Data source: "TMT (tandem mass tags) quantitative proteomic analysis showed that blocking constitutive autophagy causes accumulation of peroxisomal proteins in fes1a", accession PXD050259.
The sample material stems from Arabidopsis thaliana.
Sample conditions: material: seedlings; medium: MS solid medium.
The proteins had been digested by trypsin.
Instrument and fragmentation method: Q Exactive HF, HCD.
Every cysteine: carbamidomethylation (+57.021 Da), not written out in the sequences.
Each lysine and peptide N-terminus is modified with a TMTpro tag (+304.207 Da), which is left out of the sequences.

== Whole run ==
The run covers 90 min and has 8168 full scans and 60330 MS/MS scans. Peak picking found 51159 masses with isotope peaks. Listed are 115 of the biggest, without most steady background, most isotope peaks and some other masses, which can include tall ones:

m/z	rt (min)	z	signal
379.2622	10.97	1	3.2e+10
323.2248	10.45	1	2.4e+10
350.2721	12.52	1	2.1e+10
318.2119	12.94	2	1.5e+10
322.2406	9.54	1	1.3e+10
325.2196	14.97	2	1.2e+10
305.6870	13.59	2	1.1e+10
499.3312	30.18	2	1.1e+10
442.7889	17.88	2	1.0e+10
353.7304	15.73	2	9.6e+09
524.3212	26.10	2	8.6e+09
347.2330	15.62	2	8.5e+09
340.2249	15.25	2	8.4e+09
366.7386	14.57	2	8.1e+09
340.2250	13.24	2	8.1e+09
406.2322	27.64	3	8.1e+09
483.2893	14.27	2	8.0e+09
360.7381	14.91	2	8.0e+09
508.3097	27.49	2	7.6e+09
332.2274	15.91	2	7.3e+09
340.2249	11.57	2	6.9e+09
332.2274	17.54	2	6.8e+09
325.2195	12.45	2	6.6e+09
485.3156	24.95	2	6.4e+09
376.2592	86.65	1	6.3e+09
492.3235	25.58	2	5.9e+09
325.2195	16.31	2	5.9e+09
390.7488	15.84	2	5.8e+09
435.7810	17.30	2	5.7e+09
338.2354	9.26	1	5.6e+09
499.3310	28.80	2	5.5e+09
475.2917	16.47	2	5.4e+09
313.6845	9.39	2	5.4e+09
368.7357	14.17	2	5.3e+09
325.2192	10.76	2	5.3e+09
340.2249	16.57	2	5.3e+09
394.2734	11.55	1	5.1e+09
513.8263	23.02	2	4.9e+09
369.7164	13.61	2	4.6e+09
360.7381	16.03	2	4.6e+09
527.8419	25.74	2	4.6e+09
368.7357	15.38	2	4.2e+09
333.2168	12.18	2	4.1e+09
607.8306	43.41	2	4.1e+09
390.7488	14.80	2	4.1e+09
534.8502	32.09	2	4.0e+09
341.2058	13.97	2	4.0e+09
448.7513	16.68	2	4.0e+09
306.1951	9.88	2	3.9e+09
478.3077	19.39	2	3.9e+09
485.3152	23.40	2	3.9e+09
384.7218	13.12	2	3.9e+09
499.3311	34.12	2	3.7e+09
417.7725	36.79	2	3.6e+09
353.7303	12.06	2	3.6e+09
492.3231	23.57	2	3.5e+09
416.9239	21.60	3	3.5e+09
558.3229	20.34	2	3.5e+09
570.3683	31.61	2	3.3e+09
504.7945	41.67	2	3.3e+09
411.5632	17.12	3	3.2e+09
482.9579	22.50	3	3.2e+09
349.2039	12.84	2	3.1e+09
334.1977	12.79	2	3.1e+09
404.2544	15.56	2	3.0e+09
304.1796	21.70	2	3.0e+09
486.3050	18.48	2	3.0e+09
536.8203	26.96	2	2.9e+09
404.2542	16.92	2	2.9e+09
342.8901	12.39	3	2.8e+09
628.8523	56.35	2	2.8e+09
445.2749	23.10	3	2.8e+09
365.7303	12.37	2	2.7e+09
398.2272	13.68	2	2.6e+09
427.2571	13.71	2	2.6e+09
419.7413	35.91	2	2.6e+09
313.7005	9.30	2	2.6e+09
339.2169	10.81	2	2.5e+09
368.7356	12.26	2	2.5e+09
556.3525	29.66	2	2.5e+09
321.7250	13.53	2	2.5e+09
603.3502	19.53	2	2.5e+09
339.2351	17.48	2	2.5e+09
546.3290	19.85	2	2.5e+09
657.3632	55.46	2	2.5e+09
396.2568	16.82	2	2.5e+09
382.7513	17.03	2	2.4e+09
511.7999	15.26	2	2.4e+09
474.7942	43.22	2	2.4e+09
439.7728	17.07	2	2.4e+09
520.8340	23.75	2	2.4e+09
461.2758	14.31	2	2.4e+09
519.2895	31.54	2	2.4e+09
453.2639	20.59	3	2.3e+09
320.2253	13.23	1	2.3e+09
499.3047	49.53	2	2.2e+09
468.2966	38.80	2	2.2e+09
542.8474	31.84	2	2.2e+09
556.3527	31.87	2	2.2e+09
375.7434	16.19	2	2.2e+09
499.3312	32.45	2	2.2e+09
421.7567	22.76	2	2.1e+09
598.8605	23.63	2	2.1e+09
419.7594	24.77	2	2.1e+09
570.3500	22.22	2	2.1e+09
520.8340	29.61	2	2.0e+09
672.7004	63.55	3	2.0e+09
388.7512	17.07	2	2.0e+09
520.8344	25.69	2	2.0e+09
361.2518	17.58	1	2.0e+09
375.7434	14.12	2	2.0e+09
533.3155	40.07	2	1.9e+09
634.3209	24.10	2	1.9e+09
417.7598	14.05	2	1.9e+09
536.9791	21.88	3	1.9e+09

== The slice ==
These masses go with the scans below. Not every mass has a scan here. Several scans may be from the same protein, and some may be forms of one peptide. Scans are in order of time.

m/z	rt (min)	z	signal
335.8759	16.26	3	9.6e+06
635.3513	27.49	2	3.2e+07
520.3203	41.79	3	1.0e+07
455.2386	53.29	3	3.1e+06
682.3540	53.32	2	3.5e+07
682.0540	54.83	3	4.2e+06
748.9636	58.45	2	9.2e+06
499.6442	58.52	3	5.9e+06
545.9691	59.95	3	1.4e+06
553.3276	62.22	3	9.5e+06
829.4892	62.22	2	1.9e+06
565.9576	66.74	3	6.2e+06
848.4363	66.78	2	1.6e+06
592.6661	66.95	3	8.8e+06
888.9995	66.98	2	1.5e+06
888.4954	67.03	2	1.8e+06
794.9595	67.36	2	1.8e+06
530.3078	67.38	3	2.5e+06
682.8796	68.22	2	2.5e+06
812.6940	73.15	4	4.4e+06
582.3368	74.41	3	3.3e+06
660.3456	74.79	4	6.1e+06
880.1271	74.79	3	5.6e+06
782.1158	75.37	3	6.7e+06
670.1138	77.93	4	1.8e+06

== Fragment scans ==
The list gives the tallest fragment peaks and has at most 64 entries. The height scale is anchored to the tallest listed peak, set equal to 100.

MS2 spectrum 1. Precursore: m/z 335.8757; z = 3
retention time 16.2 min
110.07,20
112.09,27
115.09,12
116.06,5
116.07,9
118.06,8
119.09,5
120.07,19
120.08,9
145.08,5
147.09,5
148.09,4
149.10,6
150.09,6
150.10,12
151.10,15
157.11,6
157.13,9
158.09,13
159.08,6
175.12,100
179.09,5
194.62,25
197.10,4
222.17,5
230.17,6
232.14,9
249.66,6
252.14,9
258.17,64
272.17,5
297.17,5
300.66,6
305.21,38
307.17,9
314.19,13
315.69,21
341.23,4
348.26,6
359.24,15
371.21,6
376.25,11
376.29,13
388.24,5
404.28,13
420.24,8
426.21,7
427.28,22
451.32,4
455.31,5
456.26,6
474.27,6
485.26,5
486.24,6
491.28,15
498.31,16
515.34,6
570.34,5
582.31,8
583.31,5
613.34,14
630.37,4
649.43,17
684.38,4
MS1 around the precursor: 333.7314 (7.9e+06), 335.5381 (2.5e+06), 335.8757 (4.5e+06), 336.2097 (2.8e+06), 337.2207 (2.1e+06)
Labelled peaks: none made
Top candidate: no peptide assigned

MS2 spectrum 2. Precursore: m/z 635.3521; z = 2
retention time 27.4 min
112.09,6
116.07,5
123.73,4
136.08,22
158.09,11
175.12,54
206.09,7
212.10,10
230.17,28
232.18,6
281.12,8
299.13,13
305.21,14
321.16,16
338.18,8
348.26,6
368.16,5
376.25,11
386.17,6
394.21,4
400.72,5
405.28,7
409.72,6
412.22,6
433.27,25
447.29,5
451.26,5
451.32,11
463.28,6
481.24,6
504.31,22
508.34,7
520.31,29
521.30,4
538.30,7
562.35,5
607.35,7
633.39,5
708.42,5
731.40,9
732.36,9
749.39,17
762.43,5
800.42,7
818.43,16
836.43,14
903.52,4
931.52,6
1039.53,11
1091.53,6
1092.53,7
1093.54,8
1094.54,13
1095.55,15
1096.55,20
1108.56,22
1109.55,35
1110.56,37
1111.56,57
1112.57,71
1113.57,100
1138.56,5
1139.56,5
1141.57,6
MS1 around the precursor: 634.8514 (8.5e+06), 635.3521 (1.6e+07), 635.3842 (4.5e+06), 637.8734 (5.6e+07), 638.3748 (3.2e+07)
Labelled peaks:
175.12	y1
338.18	y2
451.26	y3
538.30	y4
749.39	y6
836.43	y7
433.27	b1
520.31	b2
731.40	b4
818.43	b5
931.52	b6
158.09	y1-NH3
321.16	y2-NH3
732.36	y6-NH3
800.42	b5-H2O
405.28	a1
903.52	a6
281.12	internal-SPN-H2O
299.13	internal-SPN
386.17	internal-SPNS
412.22	internal-PNSL
112.09	Imm-R-NH3
136.08	Imm-Y
305.21	tag ion
Top candidate: QSPNSLYR as its M+1 isotope
Estimated confidence: very high

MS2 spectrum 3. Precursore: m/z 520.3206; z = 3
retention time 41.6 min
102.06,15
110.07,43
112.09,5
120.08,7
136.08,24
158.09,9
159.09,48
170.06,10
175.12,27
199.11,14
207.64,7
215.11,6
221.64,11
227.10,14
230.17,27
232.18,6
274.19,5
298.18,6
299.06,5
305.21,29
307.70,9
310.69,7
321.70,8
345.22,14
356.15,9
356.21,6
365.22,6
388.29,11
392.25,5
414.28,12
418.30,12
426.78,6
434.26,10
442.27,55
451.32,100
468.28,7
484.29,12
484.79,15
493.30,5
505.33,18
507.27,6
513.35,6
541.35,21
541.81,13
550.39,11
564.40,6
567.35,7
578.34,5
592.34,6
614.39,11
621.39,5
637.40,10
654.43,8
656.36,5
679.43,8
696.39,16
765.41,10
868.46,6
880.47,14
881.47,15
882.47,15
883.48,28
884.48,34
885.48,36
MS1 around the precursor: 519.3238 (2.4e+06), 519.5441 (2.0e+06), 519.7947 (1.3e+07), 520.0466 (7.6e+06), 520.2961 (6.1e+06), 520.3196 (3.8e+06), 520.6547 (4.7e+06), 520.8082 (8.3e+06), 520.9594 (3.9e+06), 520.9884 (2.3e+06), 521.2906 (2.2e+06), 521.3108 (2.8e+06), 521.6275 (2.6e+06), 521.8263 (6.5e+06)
Labelled peaks:
451.32	y1
550.39	y2
679.43	y3
442.27	b1
221.64	b1²⁺
541.35	b2
654.43	b3
414.28	a1
513.35	a2
356.15	internal-PEE
102.06	Imm-E
110.07	Imm-H
305.21	tag ion
Top candidate: HVLPEEVK
Estimated confidence: very high

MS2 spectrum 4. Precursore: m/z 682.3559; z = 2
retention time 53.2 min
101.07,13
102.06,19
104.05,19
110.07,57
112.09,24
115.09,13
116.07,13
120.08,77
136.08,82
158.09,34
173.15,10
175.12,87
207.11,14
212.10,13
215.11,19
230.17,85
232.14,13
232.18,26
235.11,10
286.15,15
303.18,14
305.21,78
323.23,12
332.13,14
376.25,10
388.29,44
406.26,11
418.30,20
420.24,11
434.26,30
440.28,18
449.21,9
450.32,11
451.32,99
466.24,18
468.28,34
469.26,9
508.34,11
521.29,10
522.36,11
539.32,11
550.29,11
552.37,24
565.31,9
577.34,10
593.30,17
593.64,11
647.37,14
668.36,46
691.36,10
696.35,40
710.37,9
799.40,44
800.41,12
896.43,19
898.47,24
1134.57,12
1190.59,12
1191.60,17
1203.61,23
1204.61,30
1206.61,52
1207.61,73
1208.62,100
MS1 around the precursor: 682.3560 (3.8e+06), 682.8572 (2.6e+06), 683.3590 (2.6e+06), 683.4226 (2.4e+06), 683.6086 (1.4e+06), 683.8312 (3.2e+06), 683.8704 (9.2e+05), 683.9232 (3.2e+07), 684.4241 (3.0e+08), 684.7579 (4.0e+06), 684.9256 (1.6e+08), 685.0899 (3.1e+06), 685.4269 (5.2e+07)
Labelled peaks:
175.12	y1
232.14	y2
303.18	y3
466.24	y4
565.31	y5
696.35	y6
896.43	y8
468.28	b1
539.32	b2
668.36	b3
799.40	b4
898.47	b5
158.09	y1-NH3
215.11	y2-NH3
286.15	y3-NH3
449.21	y4-NH3
440.28	a1
332.13	internal-AEM
102.06	Imm-E
104.05	Imm-M
112.09	Imm-R-NH3
136.08	Imm-Y
305.21	tag ion
Top candidate: YAEMVYAGR
Estimated confidence: very high

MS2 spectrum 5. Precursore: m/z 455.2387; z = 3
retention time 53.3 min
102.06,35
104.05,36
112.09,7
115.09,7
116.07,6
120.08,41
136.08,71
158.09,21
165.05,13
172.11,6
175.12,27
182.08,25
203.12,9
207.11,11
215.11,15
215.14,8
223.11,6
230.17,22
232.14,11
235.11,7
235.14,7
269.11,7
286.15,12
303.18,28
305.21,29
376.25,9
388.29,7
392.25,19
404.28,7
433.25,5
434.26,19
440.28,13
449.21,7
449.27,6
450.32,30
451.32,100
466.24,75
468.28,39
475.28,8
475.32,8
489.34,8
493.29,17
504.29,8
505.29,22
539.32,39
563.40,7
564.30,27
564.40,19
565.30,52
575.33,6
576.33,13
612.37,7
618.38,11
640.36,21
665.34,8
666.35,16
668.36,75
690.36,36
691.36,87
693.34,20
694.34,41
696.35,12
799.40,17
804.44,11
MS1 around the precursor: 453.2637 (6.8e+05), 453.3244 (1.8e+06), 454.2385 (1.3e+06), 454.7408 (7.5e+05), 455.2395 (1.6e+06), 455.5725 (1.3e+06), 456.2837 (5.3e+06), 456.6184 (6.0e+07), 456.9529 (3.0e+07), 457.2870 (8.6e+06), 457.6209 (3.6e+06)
Same neutral mass as scan 4, at another charge and at about the same time. Recurring here: scan 4's b3, b4, y1, y2, y3, y4, y5 and y6.
Labelled peaks:
175.12	y1
232.14	y2
303.18	y3
466.24	y4
565.30	y5
696.35	y6
468.28	b1
539.32	b2
668.36	b3
799.40	b4
158.09	y1-NH3
215.11	y2-NH3
286.15	y3-NH3
449.21	y4-NH3
440.28	a1
640.36	a3
207.11	internal-YA-CO
235.11	internal-YA
102.06	Imm-E
104.05	Imm-M
112.09	Imm-R-NH3
136.08	Imm-Y
305.21	tag ion
Top candidate: YAEMVYAGR
Estimated confidence: very high

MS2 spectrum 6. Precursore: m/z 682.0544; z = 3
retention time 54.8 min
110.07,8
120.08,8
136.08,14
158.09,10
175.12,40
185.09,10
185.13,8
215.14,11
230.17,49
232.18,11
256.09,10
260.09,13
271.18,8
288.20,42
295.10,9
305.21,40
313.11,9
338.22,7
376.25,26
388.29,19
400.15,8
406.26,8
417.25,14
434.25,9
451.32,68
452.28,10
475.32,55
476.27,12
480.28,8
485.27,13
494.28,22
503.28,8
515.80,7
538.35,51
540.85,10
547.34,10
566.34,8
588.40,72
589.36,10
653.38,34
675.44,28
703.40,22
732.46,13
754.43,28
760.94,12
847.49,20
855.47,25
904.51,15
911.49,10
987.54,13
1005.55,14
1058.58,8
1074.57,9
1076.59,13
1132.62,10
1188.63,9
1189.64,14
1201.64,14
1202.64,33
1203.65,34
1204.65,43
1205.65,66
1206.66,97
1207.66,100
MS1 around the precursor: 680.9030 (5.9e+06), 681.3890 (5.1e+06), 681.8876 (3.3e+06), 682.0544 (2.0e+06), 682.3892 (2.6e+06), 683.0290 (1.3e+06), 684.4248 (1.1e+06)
Labelled peaks:
451.32	y1
538.35	y2
653.38	y3
754.43	y4
855.47	y5
376.25	b1
475.32	b2
588.40	b3
675.44	b4
732.46	b5
847.49	b6
904.51	b7
1005.55	b8
1076.59	b9
476.27	y6-NH3²⁺
987.54	b8-H2O
1058.58	b9-H2O
260.09	internal-SGD
305.21	tag ion
Top candidate: AVLSGDGTALTTDSK
Estimated confidence: very high

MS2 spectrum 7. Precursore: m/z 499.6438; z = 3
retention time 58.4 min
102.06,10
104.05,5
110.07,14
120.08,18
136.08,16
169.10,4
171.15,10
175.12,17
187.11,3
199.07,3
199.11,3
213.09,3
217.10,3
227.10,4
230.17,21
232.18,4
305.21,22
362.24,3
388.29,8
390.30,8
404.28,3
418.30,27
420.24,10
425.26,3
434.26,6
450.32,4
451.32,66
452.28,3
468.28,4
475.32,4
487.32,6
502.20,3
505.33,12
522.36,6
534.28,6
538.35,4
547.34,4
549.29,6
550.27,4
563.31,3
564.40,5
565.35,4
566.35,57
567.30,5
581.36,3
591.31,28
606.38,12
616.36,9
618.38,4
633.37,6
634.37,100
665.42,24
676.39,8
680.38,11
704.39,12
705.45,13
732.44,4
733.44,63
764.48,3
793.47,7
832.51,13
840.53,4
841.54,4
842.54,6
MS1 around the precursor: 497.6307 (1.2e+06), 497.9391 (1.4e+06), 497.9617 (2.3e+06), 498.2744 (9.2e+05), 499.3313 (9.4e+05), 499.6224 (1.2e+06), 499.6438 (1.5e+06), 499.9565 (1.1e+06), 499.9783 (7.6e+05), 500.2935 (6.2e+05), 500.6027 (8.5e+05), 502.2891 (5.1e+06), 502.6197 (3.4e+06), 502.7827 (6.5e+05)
Labelled peaks:
451.32	y1
566.35	y2
665.42	y3
764.48	y4
418.30	b1
505.33	b2
634.37	b3
733.44	b4
832.51	b5
487.32	b2-H2O
616.36	b3-H2O
390.30	a1
606.38	a3
705.45	a4
102.06	Imm-E
305.21	tag ion
Top candidate: ISEVVVDK
Estimated confidence: very high

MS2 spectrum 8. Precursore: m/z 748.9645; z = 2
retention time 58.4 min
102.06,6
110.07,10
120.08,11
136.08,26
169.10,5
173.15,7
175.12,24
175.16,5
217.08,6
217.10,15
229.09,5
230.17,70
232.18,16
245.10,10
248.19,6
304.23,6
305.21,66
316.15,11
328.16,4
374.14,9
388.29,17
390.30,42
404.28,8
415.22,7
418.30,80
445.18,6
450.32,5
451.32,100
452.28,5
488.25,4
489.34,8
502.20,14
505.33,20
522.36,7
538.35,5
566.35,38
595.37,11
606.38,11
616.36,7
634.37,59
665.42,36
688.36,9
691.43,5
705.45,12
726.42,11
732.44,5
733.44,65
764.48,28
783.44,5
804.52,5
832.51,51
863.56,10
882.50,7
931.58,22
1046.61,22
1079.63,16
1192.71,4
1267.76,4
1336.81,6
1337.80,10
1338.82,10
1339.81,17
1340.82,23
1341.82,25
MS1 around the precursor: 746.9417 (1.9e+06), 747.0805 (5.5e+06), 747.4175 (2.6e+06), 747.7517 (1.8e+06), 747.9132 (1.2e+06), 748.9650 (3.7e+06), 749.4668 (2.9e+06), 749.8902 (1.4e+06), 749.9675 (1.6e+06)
The same neutral mass as scan 7, at another charge and at about the same time. The peaks in common include that scan's b2, b3, b4, b5, y1, y2, y3 and y4.
Labelled peaks:
451.32	y1
566.35	y2
665.42	y3
764.48	y4
863.56	y5
1079.63	y7
418.30	b1
505.33	b2
634.37	b3
733.44	b4
832.51	b5
931.58	b6
1046.61	b7
616.36	b3-H2O
390.30	a1
606.38	a3
705.45	a4
804.52	a5
217.08	internal-SE
316.15	internal-SEV
415.22	internal-SEVV
102.06	Imm-E
305.21	tag ion
Top candidate: ISEVVVDK
Estimated confidence: very high

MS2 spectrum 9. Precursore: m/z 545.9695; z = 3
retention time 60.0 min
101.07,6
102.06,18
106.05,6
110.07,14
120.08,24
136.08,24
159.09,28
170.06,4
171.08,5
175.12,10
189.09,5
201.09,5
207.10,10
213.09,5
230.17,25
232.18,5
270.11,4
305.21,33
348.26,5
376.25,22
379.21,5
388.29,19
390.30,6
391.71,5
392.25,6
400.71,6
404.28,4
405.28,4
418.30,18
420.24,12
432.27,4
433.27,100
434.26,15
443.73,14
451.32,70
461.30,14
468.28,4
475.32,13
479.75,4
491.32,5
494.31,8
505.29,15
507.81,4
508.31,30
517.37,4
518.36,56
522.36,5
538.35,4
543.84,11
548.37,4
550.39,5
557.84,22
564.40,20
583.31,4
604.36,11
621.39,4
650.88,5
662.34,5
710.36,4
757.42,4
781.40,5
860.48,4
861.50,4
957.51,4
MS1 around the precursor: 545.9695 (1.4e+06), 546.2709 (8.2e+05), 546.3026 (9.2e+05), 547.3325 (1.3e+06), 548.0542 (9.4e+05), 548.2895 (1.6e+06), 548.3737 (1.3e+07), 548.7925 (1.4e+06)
Labelled peaks:
106.05	y1
207.10	y2
420.24	b1
583.31	b2
508.31	b3²⁺
557.84	b4²⁺
650.88	b5²⁺
189.09	y2-H2O
757.42	b7-NH3²⁺
392.25	a1
102.06	Imm-E
136.08	Imm-Y
159.09	Imm-W
305.21	tag ion
Top candidate: DYKVWETS
Estimated confidence: very high

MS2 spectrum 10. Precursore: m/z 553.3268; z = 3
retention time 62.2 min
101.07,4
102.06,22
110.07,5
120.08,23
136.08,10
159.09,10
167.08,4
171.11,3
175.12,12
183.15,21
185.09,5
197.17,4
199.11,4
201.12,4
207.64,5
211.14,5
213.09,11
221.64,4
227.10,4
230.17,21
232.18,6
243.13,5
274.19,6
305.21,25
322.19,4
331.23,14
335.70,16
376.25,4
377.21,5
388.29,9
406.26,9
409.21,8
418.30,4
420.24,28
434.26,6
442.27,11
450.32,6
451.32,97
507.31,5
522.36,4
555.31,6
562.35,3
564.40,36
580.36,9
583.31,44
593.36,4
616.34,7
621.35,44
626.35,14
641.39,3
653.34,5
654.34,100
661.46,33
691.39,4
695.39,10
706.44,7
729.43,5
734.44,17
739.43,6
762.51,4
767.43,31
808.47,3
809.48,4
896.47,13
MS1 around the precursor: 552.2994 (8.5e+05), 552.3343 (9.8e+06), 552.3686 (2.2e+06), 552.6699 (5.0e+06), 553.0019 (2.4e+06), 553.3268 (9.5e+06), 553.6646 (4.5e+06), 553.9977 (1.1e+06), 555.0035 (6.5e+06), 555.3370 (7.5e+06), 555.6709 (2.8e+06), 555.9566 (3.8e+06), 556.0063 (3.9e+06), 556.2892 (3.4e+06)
Labelled peaks:
451.32	y1
564.40	y2
661.46	y3
331.23	y3²⁺
762.51	y4
420.24	b1
583.31	b2
654.34	b3
767.43	b4
896.47	b5
555.31	a2
626.35	a3
739.43	a4
171.11	internal-TP-CO
183.15	internal-PL-CO
199.11	internal-TP
211.14	internal-PL
243.13	internal-IE
102.06	Imm-E
136.08	Imm-Y
305.21	tag ion
Top candidate: DYAIETPLK
Estimated confidence: very high

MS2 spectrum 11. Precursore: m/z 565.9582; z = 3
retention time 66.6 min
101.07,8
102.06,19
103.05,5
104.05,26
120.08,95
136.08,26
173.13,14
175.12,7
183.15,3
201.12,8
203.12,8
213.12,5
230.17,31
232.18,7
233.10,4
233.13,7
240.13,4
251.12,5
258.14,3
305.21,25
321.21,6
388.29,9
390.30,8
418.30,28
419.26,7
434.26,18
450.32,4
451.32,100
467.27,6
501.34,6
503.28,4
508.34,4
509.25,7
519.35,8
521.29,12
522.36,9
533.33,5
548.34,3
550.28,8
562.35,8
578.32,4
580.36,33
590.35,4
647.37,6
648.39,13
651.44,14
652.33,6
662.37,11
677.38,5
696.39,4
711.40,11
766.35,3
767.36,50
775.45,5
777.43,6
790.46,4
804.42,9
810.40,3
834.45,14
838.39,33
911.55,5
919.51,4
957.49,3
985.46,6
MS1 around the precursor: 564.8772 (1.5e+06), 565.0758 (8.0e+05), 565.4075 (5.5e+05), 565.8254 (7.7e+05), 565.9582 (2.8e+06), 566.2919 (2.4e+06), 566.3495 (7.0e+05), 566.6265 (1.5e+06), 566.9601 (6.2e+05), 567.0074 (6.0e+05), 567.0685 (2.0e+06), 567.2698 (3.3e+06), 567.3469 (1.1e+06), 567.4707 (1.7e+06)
Labelled peaks:
451.32	y1
580.36	y2
711.40	y3
434.26	b1
521.29	b2
652.33	b3
767.36	b4
838.39	b5
985.46	b6
562.35	y2-H2O
503.28	b2-H2O
810.40	a5
102.06	Imm-E
104.05	Imm-M
120.08	Imm-F
305.21	tag ion
Top candidate: ESMDAFMEK
Estimated confidence: very high

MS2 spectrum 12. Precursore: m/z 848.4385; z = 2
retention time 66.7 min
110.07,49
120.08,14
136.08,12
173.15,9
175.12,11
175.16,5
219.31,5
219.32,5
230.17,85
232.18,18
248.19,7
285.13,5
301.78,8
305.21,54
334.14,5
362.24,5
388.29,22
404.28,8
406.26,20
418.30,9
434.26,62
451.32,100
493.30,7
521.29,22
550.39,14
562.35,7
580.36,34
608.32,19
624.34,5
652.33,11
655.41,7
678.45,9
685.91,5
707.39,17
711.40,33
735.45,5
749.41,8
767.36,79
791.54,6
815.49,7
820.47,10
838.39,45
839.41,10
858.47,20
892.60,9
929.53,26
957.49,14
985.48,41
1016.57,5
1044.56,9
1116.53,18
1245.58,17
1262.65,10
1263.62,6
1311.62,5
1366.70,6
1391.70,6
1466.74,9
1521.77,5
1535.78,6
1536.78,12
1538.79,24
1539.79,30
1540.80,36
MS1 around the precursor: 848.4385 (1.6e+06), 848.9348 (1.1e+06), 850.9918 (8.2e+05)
Same neutral mass as scan 11, at another charge and at about the same time. Recurring here: scan 11's b1, b2, b3, b4, b5, y1, y2 and y3.
Labelled peaks:
451.32	y1
580.36	y2
711.40	y3
858.47	y4
434.26	b1
521.29	b2
652.33	b3
767.36	b4
838.39	b5
562.35	y2-H2O
1245.58	y8-NH3
406.26	a1
493.30	a2
624.34	a3
334.14	internal-DAF
120.08	Imm-F
305.21	tag ion
Top candidate: ESMDAFMEK
Estimated confidence: high

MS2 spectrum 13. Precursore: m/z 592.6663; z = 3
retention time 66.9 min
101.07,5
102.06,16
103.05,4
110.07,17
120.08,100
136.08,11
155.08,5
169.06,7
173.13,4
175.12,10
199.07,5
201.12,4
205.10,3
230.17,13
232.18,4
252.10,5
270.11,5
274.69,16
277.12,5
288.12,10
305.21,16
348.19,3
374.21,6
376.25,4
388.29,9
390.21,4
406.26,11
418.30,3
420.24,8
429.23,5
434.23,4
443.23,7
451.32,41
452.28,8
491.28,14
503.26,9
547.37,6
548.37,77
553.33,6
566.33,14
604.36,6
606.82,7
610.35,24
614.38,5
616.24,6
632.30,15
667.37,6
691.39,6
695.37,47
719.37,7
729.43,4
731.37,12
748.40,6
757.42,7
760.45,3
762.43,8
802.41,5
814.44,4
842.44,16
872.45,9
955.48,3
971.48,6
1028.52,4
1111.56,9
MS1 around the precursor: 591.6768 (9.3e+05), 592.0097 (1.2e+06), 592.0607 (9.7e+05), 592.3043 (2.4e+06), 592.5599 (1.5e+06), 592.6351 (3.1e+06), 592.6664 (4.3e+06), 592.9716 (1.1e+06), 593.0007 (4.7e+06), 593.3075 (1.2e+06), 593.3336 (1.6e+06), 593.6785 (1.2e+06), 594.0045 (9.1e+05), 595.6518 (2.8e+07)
Labelled peaks:
451.32	y1
548.37	y2
274.69	y2²⁺
452.28	b1
566.33	b2
695.37	b3
842.44	b4
971.48	b5
667.37	a3
814.44	a4
173.13	internal-TV-CO
201.12	internal-TV
270.11	internal-EGT-H2O
277.12	internal-EF
288.12	internal-EGT
102.06	Imm-E
120.08	Imm-F
305.21	tag ion
Top candidate: FNEFEGTVPK
Estimated confidence: very high

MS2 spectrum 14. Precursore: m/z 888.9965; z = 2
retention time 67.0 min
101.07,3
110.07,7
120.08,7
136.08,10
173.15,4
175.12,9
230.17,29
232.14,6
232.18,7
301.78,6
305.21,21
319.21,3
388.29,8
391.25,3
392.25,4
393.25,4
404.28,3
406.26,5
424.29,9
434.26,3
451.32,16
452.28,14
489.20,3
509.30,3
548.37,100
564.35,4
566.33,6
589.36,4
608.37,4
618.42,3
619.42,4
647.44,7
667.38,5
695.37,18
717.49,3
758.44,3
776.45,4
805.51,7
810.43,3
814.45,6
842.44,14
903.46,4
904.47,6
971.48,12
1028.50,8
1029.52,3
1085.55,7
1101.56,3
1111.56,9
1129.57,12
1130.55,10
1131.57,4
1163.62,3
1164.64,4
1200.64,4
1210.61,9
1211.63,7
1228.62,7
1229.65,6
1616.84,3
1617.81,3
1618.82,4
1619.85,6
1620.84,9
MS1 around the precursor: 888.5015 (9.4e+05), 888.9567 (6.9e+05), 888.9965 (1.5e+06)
Labelled peaks:
451.32	y1
548.37	y2
647.44	y3
805.51	y5
452.28	b1
566.33	b2
695.37	b3
842.44	b4
971.48	b5
1028.50	b6
1228.62	b8
1210.61	b8-H2O
424.29	a1
667.38	a3
120.08	Imm-F
305.21	tag ion
Top candidate: FNEFEGTVPK as its M+1 isotope
Estimated confidence: very high

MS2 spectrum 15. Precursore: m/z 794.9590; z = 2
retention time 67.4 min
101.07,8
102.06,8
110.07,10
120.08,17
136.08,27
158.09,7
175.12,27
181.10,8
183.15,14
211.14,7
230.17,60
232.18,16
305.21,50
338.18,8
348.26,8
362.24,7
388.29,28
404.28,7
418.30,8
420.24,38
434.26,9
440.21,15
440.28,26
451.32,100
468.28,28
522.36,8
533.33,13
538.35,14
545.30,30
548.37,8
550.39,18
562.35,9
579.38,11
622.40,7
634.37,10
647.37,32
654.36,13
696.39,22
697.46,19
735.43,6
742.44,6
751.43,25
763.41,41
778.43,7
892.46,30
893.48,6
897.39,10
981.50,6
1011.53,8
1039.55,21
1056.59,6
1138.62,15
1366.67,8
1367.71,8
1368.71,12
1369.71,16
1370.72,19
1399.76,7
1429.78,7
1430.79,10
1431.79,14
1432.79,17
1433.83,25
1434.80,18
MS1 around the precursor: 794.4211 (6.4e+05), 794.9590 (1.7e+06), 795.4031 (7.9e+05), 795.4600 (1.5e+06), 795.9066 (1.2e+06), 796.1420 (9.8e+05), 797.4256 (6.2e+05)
Labelled peaks:
451.32	y1
550.39	y2
697.46	y3
1056.59	y6
420.24	b1
533.33	b2
634.37	b3
892.46	b5
102.06	Imm-E
120.08	Imm-F
305.21	tag ion
Top candidate: DLTEEFVK
Estimated confidence: very high

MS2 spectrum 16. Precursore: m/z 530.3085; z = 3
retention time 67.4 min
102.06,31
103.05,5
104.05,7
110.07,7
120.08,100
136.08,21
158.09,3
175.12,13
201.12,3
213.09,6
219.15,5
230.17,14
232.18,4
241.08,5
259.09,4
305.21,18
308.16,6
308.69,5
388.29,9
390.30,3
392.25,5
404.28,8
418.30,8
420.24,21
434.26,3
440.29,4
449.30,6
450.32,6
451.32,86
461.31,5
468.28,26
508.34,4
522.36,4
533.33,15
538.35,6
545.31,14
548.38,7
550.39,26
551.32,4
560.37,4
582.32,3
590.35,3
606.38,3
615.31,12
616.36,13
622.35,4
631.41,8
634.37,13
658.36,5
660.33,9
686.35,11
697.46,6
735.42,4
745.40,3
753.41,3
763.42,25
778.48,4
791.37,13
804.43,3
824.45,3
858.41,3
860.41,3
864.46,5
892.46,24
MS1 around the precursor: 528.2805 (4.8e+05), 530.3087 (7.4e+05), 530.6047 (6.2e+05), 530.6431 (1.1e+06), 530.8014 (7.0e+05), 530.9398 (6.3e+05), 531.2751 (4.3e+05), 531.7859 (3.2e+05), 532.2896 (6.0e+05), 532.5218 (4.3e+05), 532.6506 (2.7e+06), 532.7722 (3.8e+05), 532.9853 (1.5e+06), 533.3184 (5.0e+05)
Same neutral mass as scan 15, at another charge and at about the same time. The peaks in common include that scan's b1, b2, b3, b5, y1, y2 and y3.
Labelled peaks:
451.32	y1
550.39	y2
697.46	y3
420.24	b1
533.33	b2
634.37	b3
763.42	b4
892.46	b5
616.36	b3-H2O
745.40	b4-H2O
392.25	a1
606.38	a3
735.42	a4
864.46	a5
241.08	internal-EE-H2O
259.09	internal-EE
102.06	Imm-E
120.08	Imm-F
305.21	tag ion
Top candidate: DLTEEFVK
Estimated confidence: very high
Likely co-fragmented peptide: YM(ox)ALMDLQER, 3+, precursor 530.61. Ions: y1 175.12, y4 545.31, b2 615.31, y5 660.33, b3 686.35, y6 791.37

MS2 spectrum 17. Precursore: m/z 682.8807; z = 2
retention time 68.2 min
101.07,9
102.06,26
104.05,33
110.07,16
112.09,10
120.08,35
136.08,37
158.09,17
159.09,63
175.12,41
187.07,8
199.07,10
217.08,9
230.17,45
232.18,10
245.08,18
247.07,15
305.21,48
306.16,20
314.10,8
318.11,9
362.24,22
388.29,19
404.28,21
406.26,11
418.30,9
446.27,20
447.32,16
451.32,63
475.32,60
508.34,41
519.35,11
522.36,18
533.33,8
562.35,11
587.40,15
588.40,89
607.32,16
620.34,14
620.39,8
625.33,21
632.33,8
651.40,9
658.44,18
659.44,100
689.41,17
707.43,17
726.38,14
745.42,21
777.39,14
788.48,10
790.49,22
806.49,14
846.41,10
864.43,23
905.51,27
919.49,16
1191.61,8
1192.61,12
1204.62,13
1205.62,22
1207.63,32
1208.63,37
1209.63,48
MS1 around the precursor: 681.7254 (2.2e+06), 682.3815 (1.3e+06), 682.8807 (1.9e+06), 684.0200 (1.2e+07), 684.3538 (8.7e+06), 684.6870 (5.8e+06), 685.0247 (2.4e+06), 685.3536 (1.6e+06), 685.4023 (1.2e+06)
Labelled peaks:
175.12	y1
446.27	y4
632.33	y6
745.42	y7
620.34	b2
158.09	y1-NH3
102.06	Imm-E
112.09	Imm-R-NH3
159.09	Imm-W
305.21	tag ion
Top candidate: WEIGEIASR
Estimated confidence: high

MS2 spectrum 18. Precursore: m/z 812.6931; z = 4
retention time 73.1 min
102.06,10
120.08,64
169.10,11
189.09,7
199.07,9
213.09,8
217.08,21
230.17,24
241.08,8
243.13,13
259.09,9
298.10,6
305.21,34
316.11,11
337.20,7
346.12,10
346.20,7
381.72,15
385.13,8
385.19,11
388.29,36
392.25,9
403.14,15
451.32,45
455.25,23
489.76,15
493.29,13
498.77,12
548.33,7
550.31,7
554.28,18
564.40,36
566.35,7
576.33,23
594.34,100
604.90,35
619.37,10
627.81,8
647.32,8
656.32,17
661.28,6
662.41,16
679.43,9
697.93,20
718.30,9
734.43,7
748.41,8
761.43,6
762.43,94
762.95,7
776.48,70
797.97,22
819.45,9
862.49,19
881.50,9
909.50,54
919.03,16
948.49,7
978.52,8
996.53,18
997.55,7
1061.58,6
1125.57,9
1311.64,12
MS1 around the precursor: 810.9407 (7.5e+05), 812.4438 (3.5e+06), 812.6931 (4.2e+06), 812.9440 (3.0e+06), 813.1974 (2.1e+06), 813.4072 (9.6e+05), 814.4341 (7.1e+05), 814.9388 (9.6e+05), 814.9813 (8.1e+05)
Labelled peaks:
451.32	y1
564.40	y2
679.43	y3
776.48	y4
604.90	y5²⁺
662.41	y6²⁺
697.93	y7²⁺
797.97	y9²⁺
862.49	y10²⁺
919.03	y11²⁺
392.25	b1
493.29	b2
594.34	b3
762.43	b5
909.50	b6
996.53	b7
1125.57	b8
1311.64	b10
576.33	b3-H2O
978.52	b7-H2O
566.35	a3
734.43	a5
881.50	a6
169.10	internal-PA
189.09	internal-SE-CO
199.07	internal-SE-H2O
213.09	internal-PD
217.08	internal-SE
241.08	internal-EE-H2O
243.13	internal-LE
259.09	internal-EE
298.10	internal-EEG-H2O
316.11	internal-EEG
346.12	internal-SEE
403.14	internal-SEEG
548.33	internal-DK
619.37	internal-ADK
661.28	internal-PAFSEE
748.41	internal-EADK
102.06	Imm-E
120.08	Imm-F
305.21	tag ion
Top candidate: STTPAFSEEGVLEAEADKPDIK as its M+1 isotope
Estimated confidence: very high

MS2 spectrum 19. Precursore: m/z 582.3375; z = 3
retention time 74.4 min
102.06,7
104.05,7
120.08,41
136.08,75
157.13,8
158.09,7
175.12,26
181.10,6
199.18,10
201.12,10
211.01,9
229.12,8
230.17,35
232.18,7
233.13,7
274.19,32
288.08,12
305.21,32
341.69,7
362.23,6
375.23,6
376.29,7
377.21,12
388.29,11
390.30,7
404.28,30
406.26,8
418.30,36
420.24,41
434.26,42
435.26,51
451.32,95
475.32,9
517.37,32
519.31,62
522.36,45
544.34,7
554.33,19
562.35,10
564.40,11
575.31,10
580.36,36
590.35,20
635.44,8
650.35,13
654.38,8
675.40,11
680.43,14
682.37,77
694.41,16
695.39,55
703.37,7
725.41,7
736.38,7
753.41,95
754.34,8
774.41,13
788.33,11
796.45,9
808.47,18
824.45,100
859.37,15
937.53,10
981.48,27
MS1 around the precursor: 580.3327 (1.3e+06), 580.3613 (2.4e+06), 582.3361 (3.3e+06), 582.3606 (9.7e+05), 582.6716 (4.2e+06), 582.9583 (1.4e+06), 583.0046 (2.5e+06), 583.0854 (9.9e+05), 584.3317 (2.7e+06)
Labelled peaks:
451.32	y1
580.36	y2
695.39	y3
808.47	y4
420.24	b1
519.31	b2
682.37	b3
753.41	b4
824.45	b5
937.53	b6
562.35	y2-H2O
654.38	a3
725.41	a4
796.45	a5
201.12	internal-ID-CO
229.12	internal-ID
102.06	Imm-E
136.08	Imm-Y
305.21	tag ion
Top candidate: DVYAAIIDEK
Estimated confidence: very high

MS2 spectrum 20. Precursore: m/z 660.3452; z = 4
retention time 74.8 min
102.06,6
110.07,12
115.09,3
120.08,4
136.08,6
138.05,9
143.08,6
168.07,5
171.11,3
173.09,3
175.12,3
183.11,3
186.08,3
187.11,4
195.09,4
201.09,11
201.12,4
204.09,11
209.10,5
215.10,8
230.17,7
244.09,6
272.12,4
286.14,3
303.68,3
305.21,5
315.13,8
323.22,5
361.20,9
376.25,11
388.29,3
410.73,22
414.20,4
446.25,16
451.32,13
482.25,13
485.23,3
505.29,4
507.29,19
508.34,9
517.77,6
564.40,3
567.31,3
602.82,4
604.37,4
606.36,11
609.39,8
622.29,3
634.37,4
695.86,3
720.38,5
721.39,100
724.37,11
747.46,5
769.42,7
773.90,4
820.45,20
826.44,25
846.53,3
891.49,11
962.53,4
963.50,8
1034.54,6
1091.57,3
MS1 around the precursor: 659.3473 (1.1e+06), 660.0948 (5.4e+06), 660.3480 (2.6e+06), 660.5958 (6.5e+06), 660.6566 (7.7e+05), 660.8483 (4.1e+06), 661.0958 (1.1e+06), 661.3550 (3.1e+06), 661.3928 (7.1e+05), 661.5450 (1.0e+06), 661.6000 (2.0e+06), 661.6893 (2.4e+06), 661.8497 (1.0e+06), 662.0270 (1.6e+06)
Labelled peaks:
451.32	y1
508.34	y2
609.39	y3
769.42	y4
826.44	y5
963.50	y6
482.25	y6²⁺
1034.54	y7
517.77	y7²⁺
567.31	y8²⁺
602.82	y9²⁺
695.86	y11²⁺
724.37	y12²⁺
773.90	y13²⁺
376.25	b1
507.29	b2
606.36	b3
721.39	b4
820.45	b5
891.49	b6
962.53	b7
1091.57	b8
115.09	internal-AA-CO
143.08	internal-AA
171.11	internal-VA
173.09	internal-AE-CO
187.11	internal-VD-CO
195.09	internal-HG
201.09	internal-AE
209.10	internal-AH
215.10	internal-VD
244.09	internal-GAD
272.12	internal-AAE
286.14	internal-DVA
315.13	internal-GADA
102.06	Imm-E
110.07	Imm-H
305.21	tag ion
Top candidate: AMVDVAAEVGADAVAHGCTGK as its M+1 isotope
Estimated confidence: very high

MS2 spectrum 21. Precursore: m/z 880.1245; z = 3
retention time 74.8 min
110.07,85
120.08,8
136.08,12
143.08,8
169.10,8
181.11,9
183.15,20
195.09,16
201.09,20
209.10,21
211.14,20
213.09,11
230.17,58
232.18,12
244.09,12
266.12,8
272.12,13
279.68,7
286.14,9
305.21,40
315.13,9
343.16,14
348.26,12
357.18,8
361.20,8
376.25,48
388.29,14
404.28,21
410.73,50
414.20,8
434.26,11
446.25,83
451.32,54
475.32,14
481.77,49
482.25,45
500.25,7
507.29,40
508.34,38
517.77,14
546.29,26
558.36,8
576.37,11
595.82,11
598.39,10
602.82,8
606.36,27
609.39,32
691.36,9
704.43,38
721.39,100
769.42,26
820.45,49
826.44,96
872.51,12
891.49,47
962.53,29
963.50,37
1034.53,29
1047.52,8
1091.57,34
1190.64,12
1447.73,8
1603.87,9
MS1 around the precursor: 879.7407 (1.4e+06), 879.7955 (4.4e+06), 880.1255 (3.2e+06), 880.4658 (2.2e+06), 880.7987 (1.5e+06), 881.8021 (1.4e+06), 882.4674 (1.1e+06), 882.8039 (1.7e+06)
Labelled peaks:
451.32	y1
508.34	y2
609.39	y3
769.42	y4
826.44	y5
963.50	y6
482.25	y6²⁺
1034.53	y7
517.77	y7²⁺
602.82	y9²⁺
1447.73	y12
376.25	b1
507.29	b2
606.36	b3
721.39	b4
820.45	b5
891.49	b6
962.53	b7
1091.57	b8
1190.64	b9
348.26	a1
143.08	internal-AA
181.11	internal-AH-CO
195.09	internal-HG
201.09	internal-AE
209.10	internal-AH
244.09	internal-GAD
266.12	internal-AHG
272.12	internal-AAE
286.14	internal-DVA
315.13	internal-GADA
343.16	internal-VGAD
357.18	internal-DVAA
110.07	Imm-H
305.21	tag ion
Top candidate: AMVDVAAEVGADAVAHGCTGK as its M+1 isotope
Estimated confidence: very high

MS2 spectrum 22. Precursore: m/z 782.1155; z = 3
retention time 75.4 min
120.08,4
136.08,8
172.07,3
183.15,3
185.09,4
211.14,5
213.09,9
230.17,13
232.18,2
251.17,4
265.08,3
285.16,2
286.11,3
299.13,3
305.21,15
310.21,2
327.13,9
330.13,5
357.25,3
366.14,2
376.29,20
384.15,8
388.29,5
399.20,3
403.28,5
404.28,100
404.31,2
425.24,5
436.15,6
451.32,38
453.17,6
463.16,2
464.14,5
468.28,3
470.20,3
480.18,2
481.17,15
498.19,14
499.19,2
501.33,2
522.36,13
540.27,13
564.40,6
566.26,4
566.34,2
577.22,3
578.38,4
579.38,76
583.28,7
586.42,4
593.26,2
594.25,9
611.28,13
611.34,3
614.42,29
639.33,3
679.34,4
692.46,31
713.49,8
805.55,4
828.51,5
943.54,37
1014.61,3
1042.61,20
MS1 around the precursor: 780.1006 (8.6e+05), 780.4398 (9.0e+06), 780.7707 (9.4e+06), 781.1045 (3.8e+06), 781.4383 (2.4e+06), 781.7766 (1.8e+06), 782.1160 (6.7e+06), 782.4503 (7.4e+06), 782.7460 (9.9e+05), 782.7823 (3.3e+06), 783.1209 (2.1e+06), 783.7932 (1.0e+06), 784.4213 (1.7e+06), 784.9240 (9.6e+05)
Labelled peaks:
451.32	y1
522.36	y2
579.38	y3
692.46	y4
805.55	y5
403.28	y5²⁺
404.28	b1
501.33	b2
614.42	b3
713.49	b4
828.51	b5
943.54	b6
1042.61	b7
376.29	a1
586.42	a3
1014.61	a7
172.07	internal-NG
183.15	internal-PL-CO
185.09	internal-PD-CO
211.14	internal-PL
213.09	internal-PD
285.16	internal-GNL
286.11	internal-NGN
310.21	internal-PLV
327.13	internal-PDN
330.13	internal-VDD
384.15	internal-PDNG
399.20	internal-NGNL
425.24	internal-PLVD
498.19	internal-PDNGN
540.27	internal-PLVDD
611.28	internal-PDNGNL
639.33	internal-PLVDDV
305.21	tag ion
Top candidate: VPLVDDVPDNGNLIGAK
Estimated confidence: very high

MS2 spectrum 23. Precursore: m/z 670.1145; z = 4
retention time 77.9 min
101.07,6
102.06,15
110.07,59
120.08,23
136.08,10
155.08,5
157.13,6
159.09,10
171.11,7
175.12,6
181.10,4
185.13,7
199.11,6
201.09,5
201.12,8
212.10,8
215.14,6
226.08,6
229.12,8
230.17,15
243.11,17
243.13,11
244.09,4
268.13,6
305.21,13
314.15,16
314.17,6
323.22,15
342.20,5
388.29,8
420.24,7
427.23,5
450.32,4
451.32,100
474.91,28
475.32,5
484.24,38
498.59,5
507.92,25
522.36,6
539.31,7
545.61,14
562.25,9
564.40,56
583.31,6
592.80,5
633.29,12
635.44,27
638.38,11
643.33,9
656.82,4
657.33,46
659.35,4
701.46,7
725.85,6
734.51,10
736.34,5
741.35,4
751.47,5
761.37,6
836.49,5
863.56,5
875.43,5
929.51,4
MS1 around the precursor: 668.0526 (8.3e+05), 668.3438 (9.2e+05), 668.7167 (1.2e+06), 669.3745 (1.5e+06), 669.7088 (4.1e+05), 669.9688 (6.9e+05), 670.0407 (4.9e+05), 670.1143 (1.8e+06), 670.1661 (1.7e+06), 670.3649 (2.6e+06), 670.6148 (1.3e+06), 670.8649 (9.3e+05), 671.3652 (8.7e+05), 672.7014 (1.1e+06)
Labelled peaks: none made
Top candidate: no peptide assigned

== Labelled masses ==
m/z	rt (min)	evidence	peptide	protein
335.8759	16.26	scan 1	not assigned	-
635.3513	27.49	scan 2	QSPNSLYR as its M+1 isotope	At4g24830
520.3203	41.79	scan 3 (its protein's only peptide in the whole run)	HVLPEEVK	UGT84A2 (rests on one peptide)
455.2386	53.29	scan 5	YAEMVYAGR	At4g24830
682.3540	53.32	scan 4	YAEMVYAGR	At4g24830
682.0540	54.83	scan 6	AVLSGDGTALTTDSK	At4g24830
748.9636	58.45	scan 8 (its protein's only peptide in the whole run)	ISEVVVDK	Uncharacterized protein (A0A178VKM1) (rests on one peptide)
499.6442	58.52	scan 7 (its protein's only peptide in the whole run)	ISEVVVDK	Uncharacterized protein (A0A178VKM1) (rests on one peptide)
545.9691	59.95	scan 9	DYKVWETS	AMY3
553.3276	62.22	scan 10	DYAIETPLK	AMY3
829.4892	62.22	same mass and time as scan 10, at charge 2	DYAIETPLK	AMY3
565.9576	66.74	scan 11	ESMDAFMEK	At4g24830
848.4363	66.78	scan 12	ESMDAFMEK	At4g24830
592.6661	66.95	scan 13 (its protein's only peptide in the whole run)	FNEFEGTVPK	LRX4 (or a close relative) (rests on one peptide)
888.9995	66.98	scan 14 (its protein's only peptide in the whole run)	FNEFEGTVPK as its M+1 isotope	LRX4 (or a close relative) (rests on one peptide)
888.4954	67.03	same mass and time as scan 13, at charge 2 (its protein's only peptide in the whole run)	FNEFEGTVPK	LRX4 (or a close relative) (rests on one peptide)
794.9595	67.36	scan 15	DLTEEFVK	At4g24830
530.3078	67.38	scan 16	DLTEEFVK	At4g24830
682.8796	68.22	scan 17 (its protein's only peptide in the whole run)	WEIGEIASR	Signal transducer, putative (DUF3550/UPF0682) (F4J153) (rests on one peptide)
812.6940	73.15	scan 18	STTPAFSEEGVLEAEADKPDIK as its M+1 isotope	AMY3
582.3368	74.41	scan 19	DVYAAIIDEK	AMY3
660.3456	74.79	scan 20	AMVDVAAEVGADAVAHGCTGK as its M+1 isotope	At4g24830
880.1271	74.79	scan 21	AMVDVAAEVGADAVAHGCTGK as its M+1 isotope	At4g24830
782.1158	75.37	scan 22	VPLVDDVPDNGNLIGAK	AMY3
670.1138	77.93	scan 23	not assigned	-

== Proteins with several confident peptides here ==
- Scans 2, 4, 5, 6, 11, 12, 15, 16, 20 and 21: 6 peptides of Argininosuccinate synthase, chloroplastic (At4g24830, Q9SZX3). These scans cover residues 74-88, 157-164, 195-215, 402-410, 417-425 and 449-456 of its 494 residues.
- Scans 9, 10, 18, 19 and 22: 5 peptides of Alpha-amylase 3, chloroplastic (AMY3, Q94A41). These scans cover residues 157-165, 211-227, 465-486, 844-853 and 880-887 of its 887 residues.